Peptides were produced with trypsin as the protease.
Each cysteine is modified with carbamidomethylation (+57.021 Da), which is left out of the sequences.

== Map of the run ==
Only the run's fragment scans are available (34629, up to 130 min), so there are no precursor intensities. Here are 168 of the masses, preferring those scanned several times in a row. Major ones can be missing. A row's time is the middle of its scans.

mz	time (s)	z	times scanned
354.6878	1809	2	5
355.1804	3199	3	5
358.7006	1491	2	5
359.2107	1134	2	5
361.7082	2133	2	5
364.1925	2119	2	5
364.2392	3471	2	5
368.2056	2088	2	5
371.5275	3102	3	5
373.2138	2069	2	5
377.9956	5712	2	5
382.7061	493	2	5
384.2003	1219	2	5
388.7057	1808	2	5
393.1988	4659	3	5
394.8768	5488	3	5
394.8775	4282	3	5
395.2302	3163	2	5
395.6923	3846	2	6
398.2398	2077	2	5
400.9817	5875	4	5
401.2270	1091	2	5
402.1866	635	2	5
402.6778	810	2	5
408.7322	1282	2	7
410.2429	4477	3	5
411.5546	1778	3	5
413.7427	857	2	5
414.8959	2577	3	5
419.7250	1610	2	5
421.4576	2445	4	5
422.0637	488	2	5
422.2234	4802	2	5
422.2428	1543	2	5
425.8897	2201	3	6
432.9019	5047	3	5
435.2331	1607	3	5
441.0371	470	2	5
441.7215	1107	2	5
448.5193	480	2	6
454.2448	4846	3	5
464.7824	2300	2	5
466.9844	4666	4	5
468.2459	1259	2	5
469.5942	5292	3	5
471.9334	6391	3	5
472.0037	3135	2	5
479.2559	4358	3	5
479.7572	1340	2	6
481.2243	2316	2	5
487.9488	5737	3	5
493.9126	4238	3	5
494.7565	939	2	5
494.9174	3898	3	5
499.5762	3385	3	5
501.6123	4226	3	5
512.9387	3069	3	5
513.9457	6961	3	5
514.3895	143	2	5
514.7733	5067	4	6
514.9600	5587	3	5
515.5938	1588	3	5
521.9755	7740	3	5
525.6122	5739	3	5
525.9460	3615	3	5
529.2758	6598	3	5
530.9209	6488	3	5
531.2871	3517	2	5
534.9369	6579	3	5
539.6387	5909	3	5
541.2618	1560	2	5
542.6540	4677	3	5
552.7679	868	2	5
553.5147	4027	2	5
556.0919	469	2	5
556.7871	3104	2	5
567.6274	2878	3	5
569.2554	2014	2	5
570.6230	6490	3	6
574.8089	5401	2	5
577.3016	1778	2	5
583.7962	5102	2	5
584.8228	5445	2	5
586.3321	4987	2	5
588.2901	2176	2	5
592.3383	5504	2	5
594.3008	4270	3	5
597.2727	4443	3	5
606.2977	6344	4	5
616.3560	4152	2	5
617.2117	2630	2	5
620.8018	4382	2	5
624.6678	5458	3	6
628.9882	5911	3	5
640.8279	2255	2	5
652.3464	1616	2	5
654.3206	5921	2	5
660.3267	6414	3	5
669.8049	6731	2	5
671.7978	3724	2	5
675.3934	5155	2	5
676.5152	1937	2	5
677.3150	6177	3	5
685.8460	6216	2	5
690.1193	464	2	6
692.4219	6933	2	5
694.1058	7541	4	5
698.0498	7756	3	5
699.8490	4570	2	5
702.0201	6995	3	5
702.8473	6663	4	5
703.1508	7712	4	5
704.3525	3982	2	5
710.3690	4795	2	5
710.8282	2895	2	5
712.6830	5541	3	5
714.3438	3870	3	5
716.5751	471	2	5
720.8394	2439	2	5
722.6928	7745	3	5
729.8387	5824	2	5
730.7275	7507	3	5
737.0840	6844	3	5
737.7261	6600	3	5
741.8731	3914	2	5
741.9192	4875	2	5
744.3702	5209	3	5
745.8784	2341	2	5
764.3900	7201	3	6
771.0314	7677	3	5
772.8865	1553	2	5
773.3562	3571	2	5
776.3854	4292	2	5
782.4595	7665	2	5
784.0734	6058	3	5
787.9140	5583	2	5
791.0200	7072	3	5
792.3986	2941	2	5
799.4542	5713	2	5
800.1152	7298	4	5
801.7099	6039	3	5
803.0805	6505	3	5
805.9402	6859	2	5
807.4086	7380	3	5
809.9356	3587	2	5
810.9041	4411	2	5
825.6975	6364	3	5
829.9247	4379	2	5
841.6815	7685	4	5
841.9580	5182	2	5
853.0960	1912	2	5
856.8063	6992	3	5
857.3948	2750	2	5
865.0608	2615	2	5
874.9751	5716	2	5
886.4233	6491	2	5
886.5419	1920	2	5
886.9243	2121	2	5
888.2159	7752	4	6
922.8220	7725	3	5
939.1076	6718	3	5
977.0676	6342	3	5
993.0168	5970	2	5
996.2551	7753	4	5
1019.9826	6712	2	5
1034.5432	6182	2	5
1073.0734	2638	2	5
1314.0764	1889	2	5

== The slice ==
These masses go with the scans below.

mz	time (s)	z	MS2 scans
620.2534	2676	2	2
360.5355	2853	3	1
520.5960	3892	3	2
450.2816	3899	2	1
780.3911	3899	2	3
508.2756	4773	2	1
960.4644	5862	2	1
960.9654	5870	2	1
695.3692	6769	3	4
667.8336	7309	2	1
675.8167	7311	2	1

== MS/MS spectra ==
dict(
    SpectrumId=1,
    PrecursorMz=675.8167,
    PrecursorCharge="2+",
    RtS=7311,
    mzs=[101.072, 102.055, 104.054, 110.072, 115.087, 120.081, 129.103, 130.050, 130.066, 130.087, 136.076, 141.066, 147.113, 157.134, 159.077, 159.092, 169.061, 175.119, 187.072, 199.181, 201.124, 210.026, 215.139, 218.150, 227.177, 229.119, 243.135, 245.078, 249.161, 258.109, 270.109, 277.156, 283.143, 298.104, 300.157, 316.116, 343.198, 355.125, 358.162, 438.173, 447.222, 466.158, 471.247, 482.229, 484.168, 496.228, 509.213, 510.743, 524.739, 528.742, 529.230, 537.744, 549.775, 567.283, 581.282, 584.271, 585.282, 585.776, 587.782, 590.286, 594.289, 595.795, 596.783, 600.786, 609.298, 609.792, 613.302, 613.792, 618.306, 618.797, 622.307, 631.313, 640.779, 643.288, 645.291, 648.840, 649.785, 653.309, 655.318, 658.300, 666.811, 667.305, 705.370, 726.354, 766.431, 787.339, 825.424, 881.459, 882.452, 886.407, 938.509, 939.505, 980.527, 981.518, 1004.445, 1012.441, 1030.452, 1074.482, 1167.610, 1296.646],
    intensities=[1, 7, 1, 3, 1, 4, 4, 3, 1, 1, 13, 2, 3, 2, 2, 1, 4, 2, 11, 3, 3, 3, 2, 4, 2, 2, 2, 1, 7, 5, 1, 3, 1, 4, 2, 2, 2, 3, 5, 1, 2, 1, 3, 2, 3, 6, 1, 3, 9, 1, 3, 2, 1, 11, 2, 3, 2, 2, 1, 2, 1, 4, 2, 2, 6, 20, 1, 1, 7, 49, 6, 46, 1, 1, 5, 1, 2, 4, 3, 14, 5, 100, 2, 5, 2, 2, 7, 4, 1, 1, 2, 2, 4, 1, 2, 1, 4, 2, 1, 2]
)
Peak identities: none made
Ranking: no confident match

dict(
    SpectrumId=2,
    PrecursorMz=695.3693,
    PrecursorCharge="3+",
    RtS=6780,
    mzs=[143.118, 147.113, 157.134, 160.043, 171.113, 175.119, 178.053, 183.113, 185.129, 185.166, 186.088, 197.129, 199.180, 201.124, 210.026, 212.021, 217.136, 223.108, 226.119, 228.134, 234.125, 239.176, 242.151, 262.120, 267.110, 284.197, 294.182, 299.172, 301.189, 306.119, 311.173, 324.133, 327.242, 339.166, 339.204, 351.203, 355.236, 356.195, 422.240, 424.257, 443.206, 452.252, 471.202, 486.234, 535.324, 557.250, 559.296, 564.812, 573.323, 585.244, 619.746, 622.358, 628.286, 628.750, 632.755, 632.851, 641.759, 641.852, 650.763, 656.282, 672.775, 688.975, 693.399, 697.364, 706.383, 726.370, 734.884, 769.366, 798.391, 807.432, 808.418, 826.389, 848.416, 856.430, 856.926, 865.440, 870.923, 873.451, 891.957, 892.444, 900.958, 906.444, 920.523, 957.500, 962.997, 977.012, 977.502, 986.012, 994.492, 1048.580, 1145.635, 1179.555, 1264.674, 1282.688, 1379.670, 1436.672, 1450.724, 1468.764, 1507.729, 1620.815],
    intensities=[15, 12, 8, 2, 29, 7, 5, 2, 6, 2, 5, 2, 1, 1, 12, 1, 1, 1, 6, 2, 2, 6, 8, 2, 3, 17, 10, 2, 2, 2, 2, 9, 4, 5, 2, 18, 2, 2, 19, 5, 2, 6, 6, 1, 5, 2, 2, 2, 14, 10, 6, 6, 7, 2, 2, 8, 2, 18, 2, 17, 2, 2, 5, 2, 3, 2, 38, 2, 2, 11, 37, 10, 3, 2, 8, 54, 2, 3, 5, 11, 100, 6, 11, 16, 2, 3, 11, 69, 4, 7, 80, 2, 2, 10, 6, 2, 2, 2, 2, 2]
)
Peak identities: 147.113 = y1; 294.182 = y2; 351.203 = y3; 422.240 = y4; 535.324 = y5; 622.358 = y6; 693.399 = y7; 807.432 = y8; 920.523 = y9; 1048.580 = y10; 1145.635 = y11; 573.323 = y11++; 1282.688 = y12; 641.852 = y12++; 1468.764 = y14; 734.884 = y14++; 808.418 = y15++; 865.440 = y16++; 900.958 = y17++; 957.500 = y18++; 986.012 = y19++; 171.113 = b2; 284.197 = b3; 355.236 = b4; 564.812 = y11-NH3++; 1264.674 = y12-H2O; 632.851 = y12-H2O++; 697.364 = y13-H2O++; 726.370 = y14-NH3++; 856.430 = y16-H2O++; 856.926 = y16-NH3++; 891.957 = y17-H2O++; 892.444 = y17-NH3++; 977.012 = y19-H2O++; 977.502 = y19-NH3++; 452.252 = b5-NH3; 143.118 = a2; 327.242 = a4; 157.134 = internal IA-CO; 183.113 = internal SI-H2O; 185.129 = internal IA; 186.088 = internal AN; 201.124 = internal SI; 226.119 = internal PQ; 228.134 = internal LN; 234.125 = internal NF-CO; 242.151 = internal QL; 262.120 = internal NF; 267.110 = internal EH; 299.172 = internal IAN; 306.119 = internal GEH-H2O; 324.133 = internal GEH; 339.204 = internal PQL; 356.195 = internal QLN; 471.202 = internal FGEH
Ranking:
* IGIANFGEHPQLNASIAGFK - secure, 99%

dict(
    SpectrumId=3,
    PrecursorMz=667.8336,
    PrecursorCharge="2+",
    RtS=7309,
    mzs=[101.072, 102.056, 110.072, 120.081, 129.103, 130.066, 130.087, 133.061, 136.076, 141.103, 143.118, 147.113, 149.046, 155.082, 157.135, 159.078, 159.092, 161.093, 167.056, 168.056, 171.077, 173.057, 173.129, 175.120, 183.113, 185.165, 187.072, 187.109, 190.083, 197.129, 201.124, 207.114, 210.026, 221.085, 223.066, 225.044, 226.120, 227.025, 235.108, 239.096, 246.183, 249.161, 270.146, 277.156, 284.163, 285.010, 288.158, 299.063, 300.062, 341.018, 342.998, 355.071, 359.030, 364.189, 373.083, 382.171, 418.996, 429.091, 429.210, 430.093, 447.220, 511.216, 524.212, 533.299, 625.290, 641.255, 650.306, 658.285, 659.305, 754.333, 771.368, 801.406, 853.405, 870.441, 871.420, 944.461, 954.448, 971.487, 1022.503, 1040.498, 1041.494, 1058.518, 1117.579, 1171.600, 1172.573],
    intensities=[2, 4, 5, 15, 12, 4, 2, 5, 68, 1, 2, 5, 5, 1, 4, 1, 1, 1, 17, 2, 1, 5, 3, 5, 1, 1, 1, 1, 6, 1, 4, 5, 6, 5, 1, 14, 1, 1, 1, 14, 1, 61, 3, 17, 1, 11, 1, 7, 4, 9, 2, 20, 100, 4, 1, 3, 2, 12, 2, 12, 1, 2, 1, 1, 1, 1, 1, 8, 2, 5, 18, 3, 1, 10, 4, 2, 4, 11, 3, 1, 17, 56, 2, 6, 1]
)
Peak identities: 133.061 = y1; 190.083 = y2; 511.216 = y5; 658.285 = y6; 771.368 = y7; 870.441 = y8; 971.487 = y9; 1058.518 = y10; 1171.600 = y11; 277.156 = b2; 364.189 = b3; 173.057 = y2-NH3; 641.255 = y6-NH3; 853.405 = y8-NH3; 1040.498 = y10-H2O; 1041.494 = y10-NH3; 249.161 = a2; 173.129 = internal LS-CO; 183.113 = internal LS-H2O; 201.124 = internal LS; 270.146 = internal STV-H2O; 288.158 = internal STV; 120.081 = imm. F; 136.076 = imm. Y
Ranking:
* YLSTVLFEGLGN plus a sodium ion in place of a proton (+21.982 Da), site not determined - probable, 90%

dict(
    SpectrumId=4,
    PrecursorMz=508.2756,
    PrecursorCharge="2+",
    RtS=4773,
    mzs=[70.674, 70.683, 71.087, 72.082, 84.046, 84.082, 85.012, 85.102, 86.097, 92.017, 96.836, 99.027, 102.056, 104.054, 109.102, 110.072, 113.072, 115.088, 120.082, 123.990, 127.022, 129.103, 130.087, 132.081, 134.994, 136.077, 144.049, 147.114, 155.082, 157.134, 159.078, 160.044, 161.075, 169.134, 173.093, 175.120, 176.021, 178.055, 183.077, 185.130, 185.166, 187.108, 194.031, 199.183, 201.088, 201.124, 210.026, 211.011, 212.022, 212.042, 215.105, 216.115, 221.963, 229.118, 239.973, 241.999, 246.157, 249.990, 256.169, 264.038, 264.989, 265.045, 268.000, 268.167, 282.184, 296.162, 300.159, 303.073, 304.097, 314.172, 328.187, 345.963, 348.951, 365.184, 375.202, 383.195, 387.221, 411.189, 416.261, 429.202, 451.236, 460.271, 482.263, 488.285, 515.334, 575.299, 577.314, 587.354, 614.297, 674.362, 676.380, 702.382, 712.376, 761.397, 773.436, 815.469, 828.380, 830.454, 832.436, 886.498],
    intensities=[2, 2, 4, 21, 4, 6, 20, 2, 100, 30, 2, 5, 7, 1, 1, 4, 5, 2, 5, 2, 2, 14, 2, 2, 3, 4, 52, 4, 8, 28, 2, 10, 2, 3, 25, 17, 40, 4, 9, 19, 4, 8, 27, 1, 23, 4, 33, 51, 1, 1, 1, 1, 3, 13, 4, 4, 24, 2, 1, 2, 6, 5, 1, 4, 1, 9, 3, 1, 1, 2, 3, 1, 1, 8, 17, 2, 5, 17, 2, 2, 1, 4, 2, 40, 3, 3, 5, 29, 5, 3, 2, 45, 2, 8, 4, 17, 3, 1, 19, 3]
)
Peak identities: 175.120 = y1; 246.157 = y2; 375.202 = y3; 488.285 = y4; 587.354 = y5; 702.382 = y6; 815.469 = y7; 886.498 = y8; 201.088 = b2; 314.172 = b3; 429.202 = b4; 183.077 = b2-H2O; 296.162 = b3-H2O; 411.189 = b4-H2O; 102.056 = a1; 173.093 = a2; 157.134 = internal AL-CO; 185.130 = internal AL; 187.108 = internal DV-CO; 201.124 = internal LD-CO; 215.105 = internal DV; 229.118 = internal LD; 300.159 = internal ALD; 328.187 = internal LDV; 72.082 = imm. V; 84.046 = imm. E-H2O; 86.097 = imm. L/I
Ranking:
* EALDVLEAR - secure, 99%

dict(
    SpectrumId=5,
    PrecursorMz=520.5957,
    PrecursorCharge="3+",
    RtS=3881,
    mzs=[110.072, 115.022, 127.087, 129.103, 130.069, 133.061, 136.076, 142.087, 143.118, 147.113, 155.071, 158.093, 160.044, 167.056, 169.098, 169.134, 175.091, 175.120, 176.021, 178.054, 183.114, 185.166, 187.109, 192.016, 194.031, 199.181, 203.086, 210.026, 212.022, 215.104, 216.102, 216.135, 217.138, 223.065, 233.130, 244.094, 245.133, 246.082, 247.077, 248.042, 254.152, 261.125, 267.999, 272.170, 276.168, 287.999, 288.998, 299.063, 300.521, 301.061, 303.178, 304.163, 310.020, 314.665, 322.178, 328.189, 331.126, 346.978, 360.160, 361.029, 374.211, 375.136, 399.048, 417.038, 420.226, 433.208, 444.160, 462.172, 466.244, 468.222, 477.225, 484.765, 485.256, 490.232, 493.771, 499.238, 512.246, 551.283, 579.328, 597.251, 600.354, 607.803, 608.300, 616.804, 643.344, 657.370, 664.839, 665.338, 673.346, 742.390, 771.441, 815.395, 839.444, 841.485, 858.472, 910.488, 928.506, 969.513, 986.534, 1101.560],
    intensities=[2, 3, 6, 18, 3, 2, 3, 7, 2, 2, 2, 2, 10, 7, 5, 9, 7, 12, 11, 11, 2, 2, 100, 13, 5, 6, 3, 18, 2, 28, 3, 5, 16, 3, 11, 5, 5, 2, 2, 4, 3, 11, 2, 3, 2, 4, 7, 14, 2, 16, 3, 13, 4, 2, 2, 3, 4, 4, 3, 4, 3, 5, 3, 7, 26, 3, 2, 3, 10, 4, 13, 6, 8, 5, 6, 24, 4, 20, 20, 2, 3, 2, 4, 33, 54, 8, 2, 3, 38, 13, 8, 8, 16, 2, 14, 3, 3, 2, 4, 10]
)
Peak identities: 175.120 = y1; 304.163 = y2; 433.208 = y3; 643.344 = y5; 322.178 = y5++; 771.441 = y6; 858.472 = y7; 986.534 = y8; 493.771 = y8++; 1101.560 = y9; 551.283 = y9++; 616.804 = y10++; 673.346 = y11++; 215.104 = b2; 328.189 = b3; 158.093 = y1-NH3; 969.513 = y8-NH3; 484.765 = y8-H2O++; 485.256 = y8-NH3++; 607.803 = y10-H2O++; 664.839 = y11-NH3++; 499.238 = b9-NH3++; 187.109 = a2; 216.135 = internal SK; 217.138 = internal IM-CO; 244.094 = internal DQ; 245.133 = internal IM; 247.077 = internal MD; 331.126 = internal DQS; 360.160 = internal IMD; 375.136 = internal MDQ; 665.338 = y11-NH3++ iso1
Ranking:
* DVIMDQSKPIEER - secure, 99%
Another precursor seems to contribute: MAPYIYGAR, 2+, precursor 521.26. Ions: 203.086 = b2; 303.178 = y3; 466.244 = y4; 579.328 = y5; 742.390 = y6; 839.444 = y7; 910.488 = y8

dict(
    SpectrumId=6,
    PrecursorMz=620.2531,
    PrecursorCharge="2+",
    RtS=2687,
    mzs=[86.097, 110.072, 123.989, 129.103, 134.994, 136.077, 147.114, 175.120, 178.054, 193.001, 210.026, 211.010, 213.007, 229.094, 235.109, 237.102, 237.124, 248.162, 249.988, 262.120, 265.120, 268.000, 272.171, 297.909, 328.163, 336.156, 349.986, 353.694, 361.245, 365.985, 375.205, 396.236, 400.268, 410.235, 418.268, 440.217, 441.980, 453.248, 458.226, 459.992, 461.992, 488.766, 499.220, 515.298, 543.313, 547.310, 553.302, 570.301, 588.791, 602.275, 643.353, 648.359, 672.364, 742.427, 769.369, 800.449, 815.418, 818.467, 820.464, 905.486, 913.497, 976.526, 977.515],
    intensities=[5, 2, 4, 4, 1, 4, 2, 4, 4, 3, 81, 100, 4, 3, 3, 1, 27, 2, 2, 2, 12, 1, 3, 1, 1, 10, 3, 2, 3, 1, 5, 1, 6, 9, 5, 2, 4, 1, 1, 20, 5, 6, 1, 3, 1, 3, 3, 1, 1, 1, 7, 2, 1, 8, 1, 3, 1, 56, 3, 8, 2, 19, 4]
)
Peak identities: none made
Ranking: not identified
Seems to contain ions of: TYAYVQDKPR, 2+, precursor 620.82. Ions: 175.120 = y1; 265.120 = b2; 272.171 = y2; 336.156 = b3; 400.268 = y3; 499.220 = b4; 643.353 = y5; 905.486 = y7; 976.526 = y8

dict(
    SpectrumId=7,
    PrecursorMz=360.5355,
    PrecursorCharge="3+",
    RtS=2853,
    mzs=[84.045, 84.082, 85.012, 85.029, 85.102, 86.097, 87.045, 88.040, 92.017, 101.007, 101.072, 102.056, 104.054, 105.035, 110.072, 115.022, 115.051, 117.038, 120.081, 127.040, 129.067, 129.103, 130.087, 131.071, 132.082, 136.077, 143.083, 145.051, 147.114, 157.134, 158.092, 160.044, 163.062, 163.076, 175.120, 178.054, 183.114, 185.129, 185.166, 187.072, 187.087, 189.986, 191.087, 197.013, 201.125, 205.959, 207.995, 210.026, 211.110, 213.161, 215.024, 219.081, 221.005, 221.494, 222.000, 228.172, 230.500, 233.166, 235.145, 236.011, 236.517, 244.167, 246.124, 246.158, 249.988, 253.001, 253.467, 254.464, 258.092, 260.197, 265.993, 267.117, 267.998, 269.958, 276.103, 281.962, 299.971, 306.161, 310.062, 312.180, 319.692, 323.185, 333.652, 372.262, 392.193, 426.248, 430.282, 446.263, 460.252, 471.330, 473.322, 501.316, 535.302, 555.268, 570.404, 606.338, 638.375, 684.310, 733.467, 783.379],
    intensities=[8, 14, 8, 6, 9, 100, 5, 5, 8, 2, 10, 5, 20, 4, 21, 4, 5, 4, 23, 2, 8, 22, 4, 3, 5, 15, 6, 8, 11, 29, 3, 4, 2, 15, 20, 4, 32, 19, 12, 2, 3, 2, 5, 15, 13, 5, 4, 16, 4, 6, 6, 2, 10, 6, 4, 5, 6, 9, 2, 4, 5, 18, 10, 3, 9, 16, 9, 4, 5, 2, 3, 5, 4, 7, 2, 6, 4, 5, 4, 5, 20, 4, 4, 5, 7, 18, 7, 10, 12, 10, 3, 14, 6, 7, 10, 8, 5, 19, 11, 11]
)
Peak identities: 147.114 = y1; 244.167 = y2; 372.262 = y3; 471.330 = y4; 570.404 = y5; 733.467 = y6; 129.067 = b2; 129.103 = y1-H2O; 130.087 = y1-NH3; 101.072 = a2; 84.082 = imm. K-NH3; 104.054 = imm. M; 136.077 = imm. Y
Ranking:
* AGSMYVVKPK - probable, 90%

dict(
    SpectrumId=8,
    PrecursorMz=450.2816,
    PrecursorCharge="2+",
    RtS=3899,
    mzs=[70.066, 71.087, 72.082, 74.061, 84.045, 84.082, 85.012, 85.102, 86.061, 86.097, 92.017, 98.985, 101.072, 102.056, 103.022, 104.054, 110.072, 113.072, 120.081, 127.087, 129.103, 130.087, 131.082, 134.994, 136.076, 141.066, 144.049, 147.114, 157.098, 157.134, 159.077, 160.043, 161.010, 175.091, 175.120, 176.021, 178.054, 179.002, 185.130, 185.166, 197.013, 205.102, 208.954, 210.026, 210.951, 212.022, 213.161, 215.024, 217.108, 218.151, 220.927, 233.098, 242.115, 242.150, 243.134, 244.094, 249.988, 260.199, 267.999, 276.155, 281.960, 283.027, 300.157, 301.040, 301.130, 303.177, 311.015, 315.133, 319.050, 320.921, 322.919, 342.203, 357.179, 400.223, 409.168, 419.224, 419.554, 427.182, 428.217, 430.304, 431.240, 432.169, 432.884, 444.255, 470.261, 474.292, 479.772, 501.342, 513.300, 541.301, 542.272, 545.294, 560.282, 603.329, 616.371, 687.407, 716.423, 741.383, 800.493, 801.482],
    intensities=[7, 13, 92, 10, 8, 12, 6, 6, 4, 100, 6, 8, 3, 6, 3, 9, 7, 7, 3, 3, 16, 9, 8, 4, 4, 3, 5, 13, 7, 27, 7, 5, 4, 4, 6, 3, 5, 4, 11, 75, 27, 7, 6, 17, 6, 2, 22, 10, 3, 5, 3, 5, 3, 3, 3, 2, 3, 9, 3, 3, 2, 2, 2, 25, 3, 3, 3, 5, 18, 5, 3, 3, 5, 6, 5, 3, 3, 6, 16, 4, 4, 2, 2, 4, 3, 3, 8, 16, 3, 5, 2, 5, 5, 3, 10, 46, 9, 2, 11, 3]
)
Peak identities: 147.114 = y1; 260.199 = y2; 430.304 = y4; 501.342 = y5; 616.371 = y6; 687.407 = y7; 800.493 = y8; 213.161 = b2; 470.261 = b5; 129.103 = y1-H2O; 130.087 = y1-NH3; 185.166 = a2; 157.134 = internal LA-CO; 185.130 = internal LA; 242.150 = internal AGL; 244.094 = internal DAG; 300.157 = internal LAD; 315.133 = internal ADAG; 357.179 = internal DAGL; 72.082 = imm. V; 84.082 = imm. K-NH3; 86.097 = imm. L/I
Ranking:
* VLADAGLIK - secure, 99%

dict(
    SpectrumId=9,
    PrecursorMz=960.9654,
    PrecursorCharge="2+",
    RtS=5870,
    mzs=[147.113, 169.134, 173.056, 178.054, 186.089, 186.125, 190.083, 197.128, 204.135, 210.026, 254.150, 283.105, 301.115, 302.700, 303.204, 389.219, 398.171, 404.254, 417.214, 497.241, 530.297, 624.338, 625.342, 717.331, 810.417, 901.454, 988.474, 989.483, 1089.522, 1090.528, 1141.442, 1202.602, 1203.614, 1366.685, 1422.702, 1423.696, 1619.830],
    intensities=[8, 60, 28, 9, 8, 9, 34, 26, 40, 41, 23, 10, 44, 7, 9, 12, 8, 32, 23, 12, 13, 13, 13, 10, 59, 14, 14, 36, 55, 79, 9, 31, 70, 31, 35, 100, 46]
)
Peak identities: 147.113 = y1; 204.135 = y2; 303.204 = y3; 404.254 = y4; 624.338 = y6; 901.454 = y9; 988.474 = y10; 1089.522 = y11; 1202.602 = y12; 1422.702 = y14; 173.056 = b2; 301.115 = b3; 398.171 = b4; 497.241 = b5; 717.331 = b7; 186.125 = y2-H2O; 283.105 = b3-H2O; 254.150 = internal PVG; 417.214 = internal PVGY; 530.297 = internal PVGYL; 625.342 = y6 iso1; 989.483 = y10 iso1; 1090.528 = y11 iso1; 1203.614 = y12 iso1; 1423.696 = y14 iso1
Ranking:
* DGQPVGYLTSGGYGYTVGK via the M+2 peak - secure, 99%

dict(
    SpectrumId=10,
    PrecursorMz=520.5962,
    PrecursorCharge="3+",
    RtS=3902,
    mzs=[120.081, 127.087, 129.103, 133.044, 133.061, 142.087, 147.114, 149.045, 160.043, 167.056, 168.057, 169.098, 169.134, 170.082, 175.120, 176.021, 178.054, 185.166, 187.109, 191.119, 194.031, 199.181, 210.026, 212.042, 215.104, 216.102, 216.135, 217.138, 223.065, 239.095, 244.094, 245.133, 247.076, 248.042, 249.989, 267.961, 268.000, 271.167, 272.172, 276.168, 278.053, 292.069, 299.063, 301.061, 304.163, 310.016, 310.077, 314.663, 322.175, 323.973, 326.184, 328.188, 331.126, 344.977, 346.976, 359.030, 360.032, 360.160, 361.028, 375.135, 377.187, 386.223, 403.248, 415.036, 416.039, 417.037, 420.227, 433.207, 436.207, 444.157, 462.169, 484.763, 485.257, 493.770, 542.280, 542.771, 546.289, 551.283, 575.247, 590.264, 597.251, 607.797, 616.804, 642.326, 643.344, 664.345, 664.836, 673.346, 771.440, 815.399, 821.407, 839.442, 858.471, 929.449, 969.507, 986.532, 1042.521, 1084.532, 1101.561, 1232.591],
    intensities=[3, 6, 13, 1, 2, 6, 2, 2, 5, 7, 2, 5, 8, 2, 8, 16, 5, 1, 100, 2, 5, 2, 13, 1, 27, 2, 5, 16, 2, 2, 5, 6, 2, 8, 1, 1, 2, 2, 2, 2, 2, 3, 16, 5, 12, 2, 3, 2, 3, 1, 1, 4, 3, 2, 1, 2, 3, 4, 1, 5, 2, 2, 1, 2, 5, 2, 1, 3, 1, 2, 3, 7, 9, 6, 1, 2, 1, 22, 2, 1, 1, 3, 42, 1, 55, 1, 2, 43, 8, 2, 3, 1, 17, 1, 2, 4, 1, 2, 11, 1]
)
The same precursor as scan 5 and at about the same time. Recurring here: scan 5's y6, y7, y8, y8++, y9, y9++, y10++ and y11++.
Peak identities: 175.120 = y1; 304.163 = y2; 433.207 = y3; 546.289 = y4; 643.344 = y5; 322.175 = y5++; 771.440 = y6; 386.223 = y6++; 858.471 = y7; 986.532 = y8; 493.770 = y8++; 1101.561 = y9; 551.283 = y9++; 1232.591 = y10; 616.804 = y10++; 673.346 = y11++; 215.104 = b2; 328.188 = b3; 969.507 = y8-NH3; 484.763 = y8-H2O++; 485.257 = y8-NH3++; 1084.532 = y9-NH3; 542.280 = y9-H2O++; 542.771 = y9-NH3++; 607.797 = y10-H2O++; 664.345 = y11-H2O++; 664.836 = y11-NH3++; 187.109 = a2; 216.135 = internal SK; 217.138 = internal IM-CO; 244.094 = internal DQ; 245.133 = internal IM; 247.076 = internal MD; 331.126 = internal DQS; 360.160 = internal IMD; 375.135 = internal MDQ; 462.169 = internal MDQS
Ranking:
* DVIMDQSKPIEER - secure, 99%

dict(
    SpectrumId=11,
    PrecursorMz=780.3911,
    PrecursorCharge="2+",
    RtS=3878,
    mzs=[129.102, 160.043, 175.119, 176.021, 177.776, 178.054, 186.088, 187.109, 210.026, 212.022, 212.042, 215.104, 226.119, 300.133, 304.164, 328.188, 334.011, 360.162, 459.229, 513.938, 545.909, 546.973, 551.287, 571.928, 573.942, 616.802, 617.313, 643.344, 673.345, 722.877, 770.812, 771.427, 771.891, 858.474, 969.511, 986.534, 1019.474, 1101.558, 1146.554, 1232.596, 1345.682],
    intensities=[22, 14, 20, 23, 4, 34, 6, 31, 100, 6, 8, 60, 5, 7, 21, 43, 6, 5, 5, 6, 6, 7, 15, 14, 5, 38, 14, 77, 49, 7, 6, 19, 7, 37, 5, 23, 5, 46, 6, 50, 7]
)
The same neutral mass as scan 10, at another charge and at about the same time. The peaks in common include scan 10's y5, y7, y8, y9, y9++, y10, y10++ and y11++.
Peak identities: 175.119 = y1; 304.164 = y2; 643.344 = y5; 858.474 = y7; 986.534 = y8; 1101.558 = y9; 551.287 = y9++; 1232.596 = y10; 616.802 = y10++; 1345.682 = y11; 673.345 = y11++; 722.877 = y12++; 215.104 = b2; 328.188 = b3; 459.229 = b4; 969.511 = y8-NH3; 187.109 = a2; 771.891 = parent-NH3++; 360.162 = internal IMD
Ranking:
* DVIMDQSKPIEER - secure, 99%

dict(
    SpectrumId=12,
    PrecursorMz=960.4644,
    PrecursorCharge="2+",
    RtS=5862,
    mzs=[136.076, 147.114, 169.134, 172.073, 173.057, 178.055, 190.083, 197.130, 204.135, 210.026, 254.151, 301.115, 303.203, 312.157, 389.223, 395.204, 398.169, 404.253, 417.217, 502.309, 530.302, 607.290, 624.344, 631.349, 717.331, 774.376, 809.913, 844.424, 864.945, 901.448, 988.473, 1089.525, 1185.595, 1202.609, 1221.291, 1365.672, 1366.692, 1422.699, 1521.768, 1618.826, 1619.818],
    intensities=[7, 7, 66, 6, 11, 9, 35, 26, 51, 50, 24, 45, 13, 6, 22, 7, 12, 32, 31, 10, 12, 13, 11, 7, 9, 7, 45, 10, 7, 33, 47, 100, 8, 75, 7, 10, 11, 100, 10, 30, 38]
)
Peak identities: 147.114 = y1; 204.135 = y2; 303.203 = y3; 404.253 = y4; 624.344 = y6; 844.424 = y8; 901.448 = y9; 988.473 = y10; 1089.525 = y11; 1202.609 = y12; 1365.672 = y13; 1422.699 = y14; 1521.768 = y15; 1618.826 = y16; 809.913 = y16++; 173.057 = b2; 301.115 = b3; 398.169 = b4; 717.331 = b7; 1185.595 = y12-NH3; 864.945 = y17-H2O++; 169.134 = internal PV-CO; 197.130 = internal PV; 254.151 = internal PVG; 417.217 = internal PVGY; 530.302 = internal PVGYL; 631.349 = internal PVGYLT; 136.076 = imm. Y; 1619.818 = y16 iso1
Ranking:
* DGQPVGYLTSGGYGYTVGK via the M+1 peak - secure, 99%

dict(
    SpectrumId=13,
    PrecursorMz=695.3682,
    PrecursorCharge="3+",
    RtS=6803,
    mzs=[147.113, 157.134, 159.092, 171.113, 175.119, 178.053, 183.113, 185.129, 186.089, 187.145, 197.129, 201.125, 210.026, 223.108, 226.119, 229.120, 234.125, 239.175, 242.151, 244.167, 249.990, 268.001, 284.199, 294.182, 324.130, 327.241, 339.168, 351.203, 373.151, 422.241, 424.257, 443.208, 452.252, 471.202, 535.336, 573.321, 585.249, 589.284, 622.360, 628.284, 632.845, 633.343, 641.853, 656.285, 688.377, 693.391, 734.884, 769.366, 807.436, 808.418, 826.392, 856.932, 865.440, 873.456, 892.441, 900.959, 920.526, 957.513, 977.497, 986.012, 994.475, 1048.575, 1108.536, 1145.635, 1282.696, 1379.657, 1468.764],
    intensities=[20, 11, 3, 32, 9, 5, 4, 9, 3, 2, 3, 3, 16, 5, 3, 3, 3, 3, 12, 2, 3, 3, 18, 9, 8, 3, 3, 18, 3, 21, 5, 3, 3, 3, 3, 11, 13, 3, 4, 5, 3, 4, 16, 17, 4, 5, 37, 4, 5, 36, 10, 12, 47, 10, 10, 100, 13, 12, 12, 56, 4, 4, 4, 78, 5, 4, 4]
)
Same precursor as scan 2 and at about the same time. Recurring here: scan 2's y12++, y14, y14++, y15++, y16++, y17++, y18++ and y19++.
Peak identities: 147.113 = y1; 294.182 = y2; 351.203 = y3; 422.241 = y4; 622.360 = y6; 693.391 = y7; 807.436 = y8; 920.526 = y9; 1048.575 = y10; 1145.635 = y11; 573.321 = y11++; 1282.696 = y12; 641.853 = y12++; 1468.764 = y14; 734.884 = y14++; 808.418 = y15++; 865.440 = y16++; 900.959 = y17++; 957.513 = y18++; 986.012 = y19++; 171.113 = b2; 284.199 = b3; 632.845 = y12-H2O++; 633.343 = y12-NH3++; 856.932 = y16-NH3++; 892.441 = y17-NH3++; 977.497 = y19-NH3++; 452.252 = b5-NH3; 157.134 = internal IA-CO; 183.113 = internal SI-H2O; 185.129 = internal IA; 186.089 = internal AN; 201.125 = internal SI; 226.119 = internal PQ; 242.151 = internal QL; 324.130 = internal GEH; 471.202 = internal FGEH
Ranking:
* IGIANFGEHPQLNASIAGFK - secure, 99%

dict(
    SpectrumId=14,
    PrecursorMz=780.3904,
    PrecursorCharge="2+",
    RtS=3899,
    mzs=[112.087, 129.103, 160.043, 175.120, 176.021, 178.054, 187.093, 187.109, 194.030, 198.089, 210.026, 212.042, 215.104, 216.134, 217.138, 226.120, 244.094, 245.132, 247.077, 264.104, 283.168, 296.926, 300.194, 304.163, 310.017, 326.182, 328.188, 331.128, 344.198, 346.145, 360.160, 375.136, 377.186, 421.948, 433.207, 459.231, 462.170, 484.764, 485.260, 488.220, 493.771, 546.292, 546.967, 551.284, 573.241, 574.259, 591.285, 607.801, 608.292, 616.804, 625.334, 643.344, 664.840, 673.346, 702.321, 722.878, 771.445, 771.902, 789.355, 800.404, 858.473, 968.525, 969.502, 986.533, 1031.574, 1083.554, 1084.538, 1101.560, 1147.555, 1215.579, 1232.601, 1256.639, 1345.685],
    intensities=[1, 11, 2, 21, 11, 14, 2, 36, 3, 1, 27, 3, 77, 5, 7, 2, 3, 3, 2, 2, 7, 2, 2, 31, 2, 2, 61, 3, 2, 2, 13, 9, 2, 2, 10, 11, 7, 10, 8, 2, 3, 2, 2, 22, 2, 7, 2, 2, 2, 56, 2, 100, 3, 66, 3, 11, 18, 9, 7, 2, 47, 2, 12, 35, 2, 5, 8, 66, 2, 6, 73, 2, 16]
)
Same neutral mass as scan 10, in a different charge state and at about the same time. Recurring here: scan 10's y7, y8, y8++, y9, y9++, y10, y10++ and y11++.
Peak identities: 175.120 = y1; 304.163 = y2; 433.207 = y3; 546.292 = y4; 643.344 = y5; 771.445 = y6; 858.473 = y7; 986.533 = y8; 493.771 = y8++; 1101.560 = y9; 551.284 = y9++; 1232.601 = y10; 616.804 = y10++; 1345.685 = y11; 673.346 = y11++; 722.878 = y12++; 215.104 = b2; 328.188 = b3; 459.231 = b4; 574.259 = b5; 702.321 = b6; 789.355 = b7; 625.334 = y5-H2O; 968.525 = y8-H2O; 969.502 = y8-NH3; 484.764 = y8-H2O++; 485.260 = y8-NH3++; 1083.554 = y9-H2O; 1084.538 = y9-NH3; 1215.579 = y10-NH3; 607.801 = y10-H2O++; 608.292 = y10-NH3++; 664.840 = y11-NH3++; 187.109 = a2; 300.194 = a3; 216.134 = internal SK; 217.138 = internal IM-CO; 244.094 = internal DQ; 245.132 = internal IM; 247.077 = internal MD; 331.128 = internal DQS; 360.160 = internal IMD; 375.136 = internal MDQ; 462.170 = internal MDQS; 488.220 = internal IMDQ; 112.087 = imm. R-NH3
Ranking:
* DVIMDQSKPIEER - secure, 99%

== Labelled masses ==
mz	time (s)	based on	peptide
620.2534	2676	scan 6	unknown
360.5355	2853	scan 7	AGSMYVVKPK
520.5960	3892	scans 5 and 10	DVIMDQSKPIEER
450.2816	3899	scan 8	VLADAGLIK
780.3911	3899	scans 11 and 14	DVIMDQSKPIEER
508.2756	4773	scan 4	EALDVLEAR
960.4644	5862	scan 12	DGQPVGYLTSGGYGYTVGK via the M+1 peak
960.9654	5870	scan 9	DGQPVGYLTSGGYGYTVGK via the M+2 peak
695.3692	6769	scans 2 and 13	IGIANFGEHPQLNASIAGFK
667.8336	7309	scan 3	YLSTVLFEGLGN + a sodium ion in place of a proton (+21.982 Da) (site open)
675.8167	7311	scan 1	unknown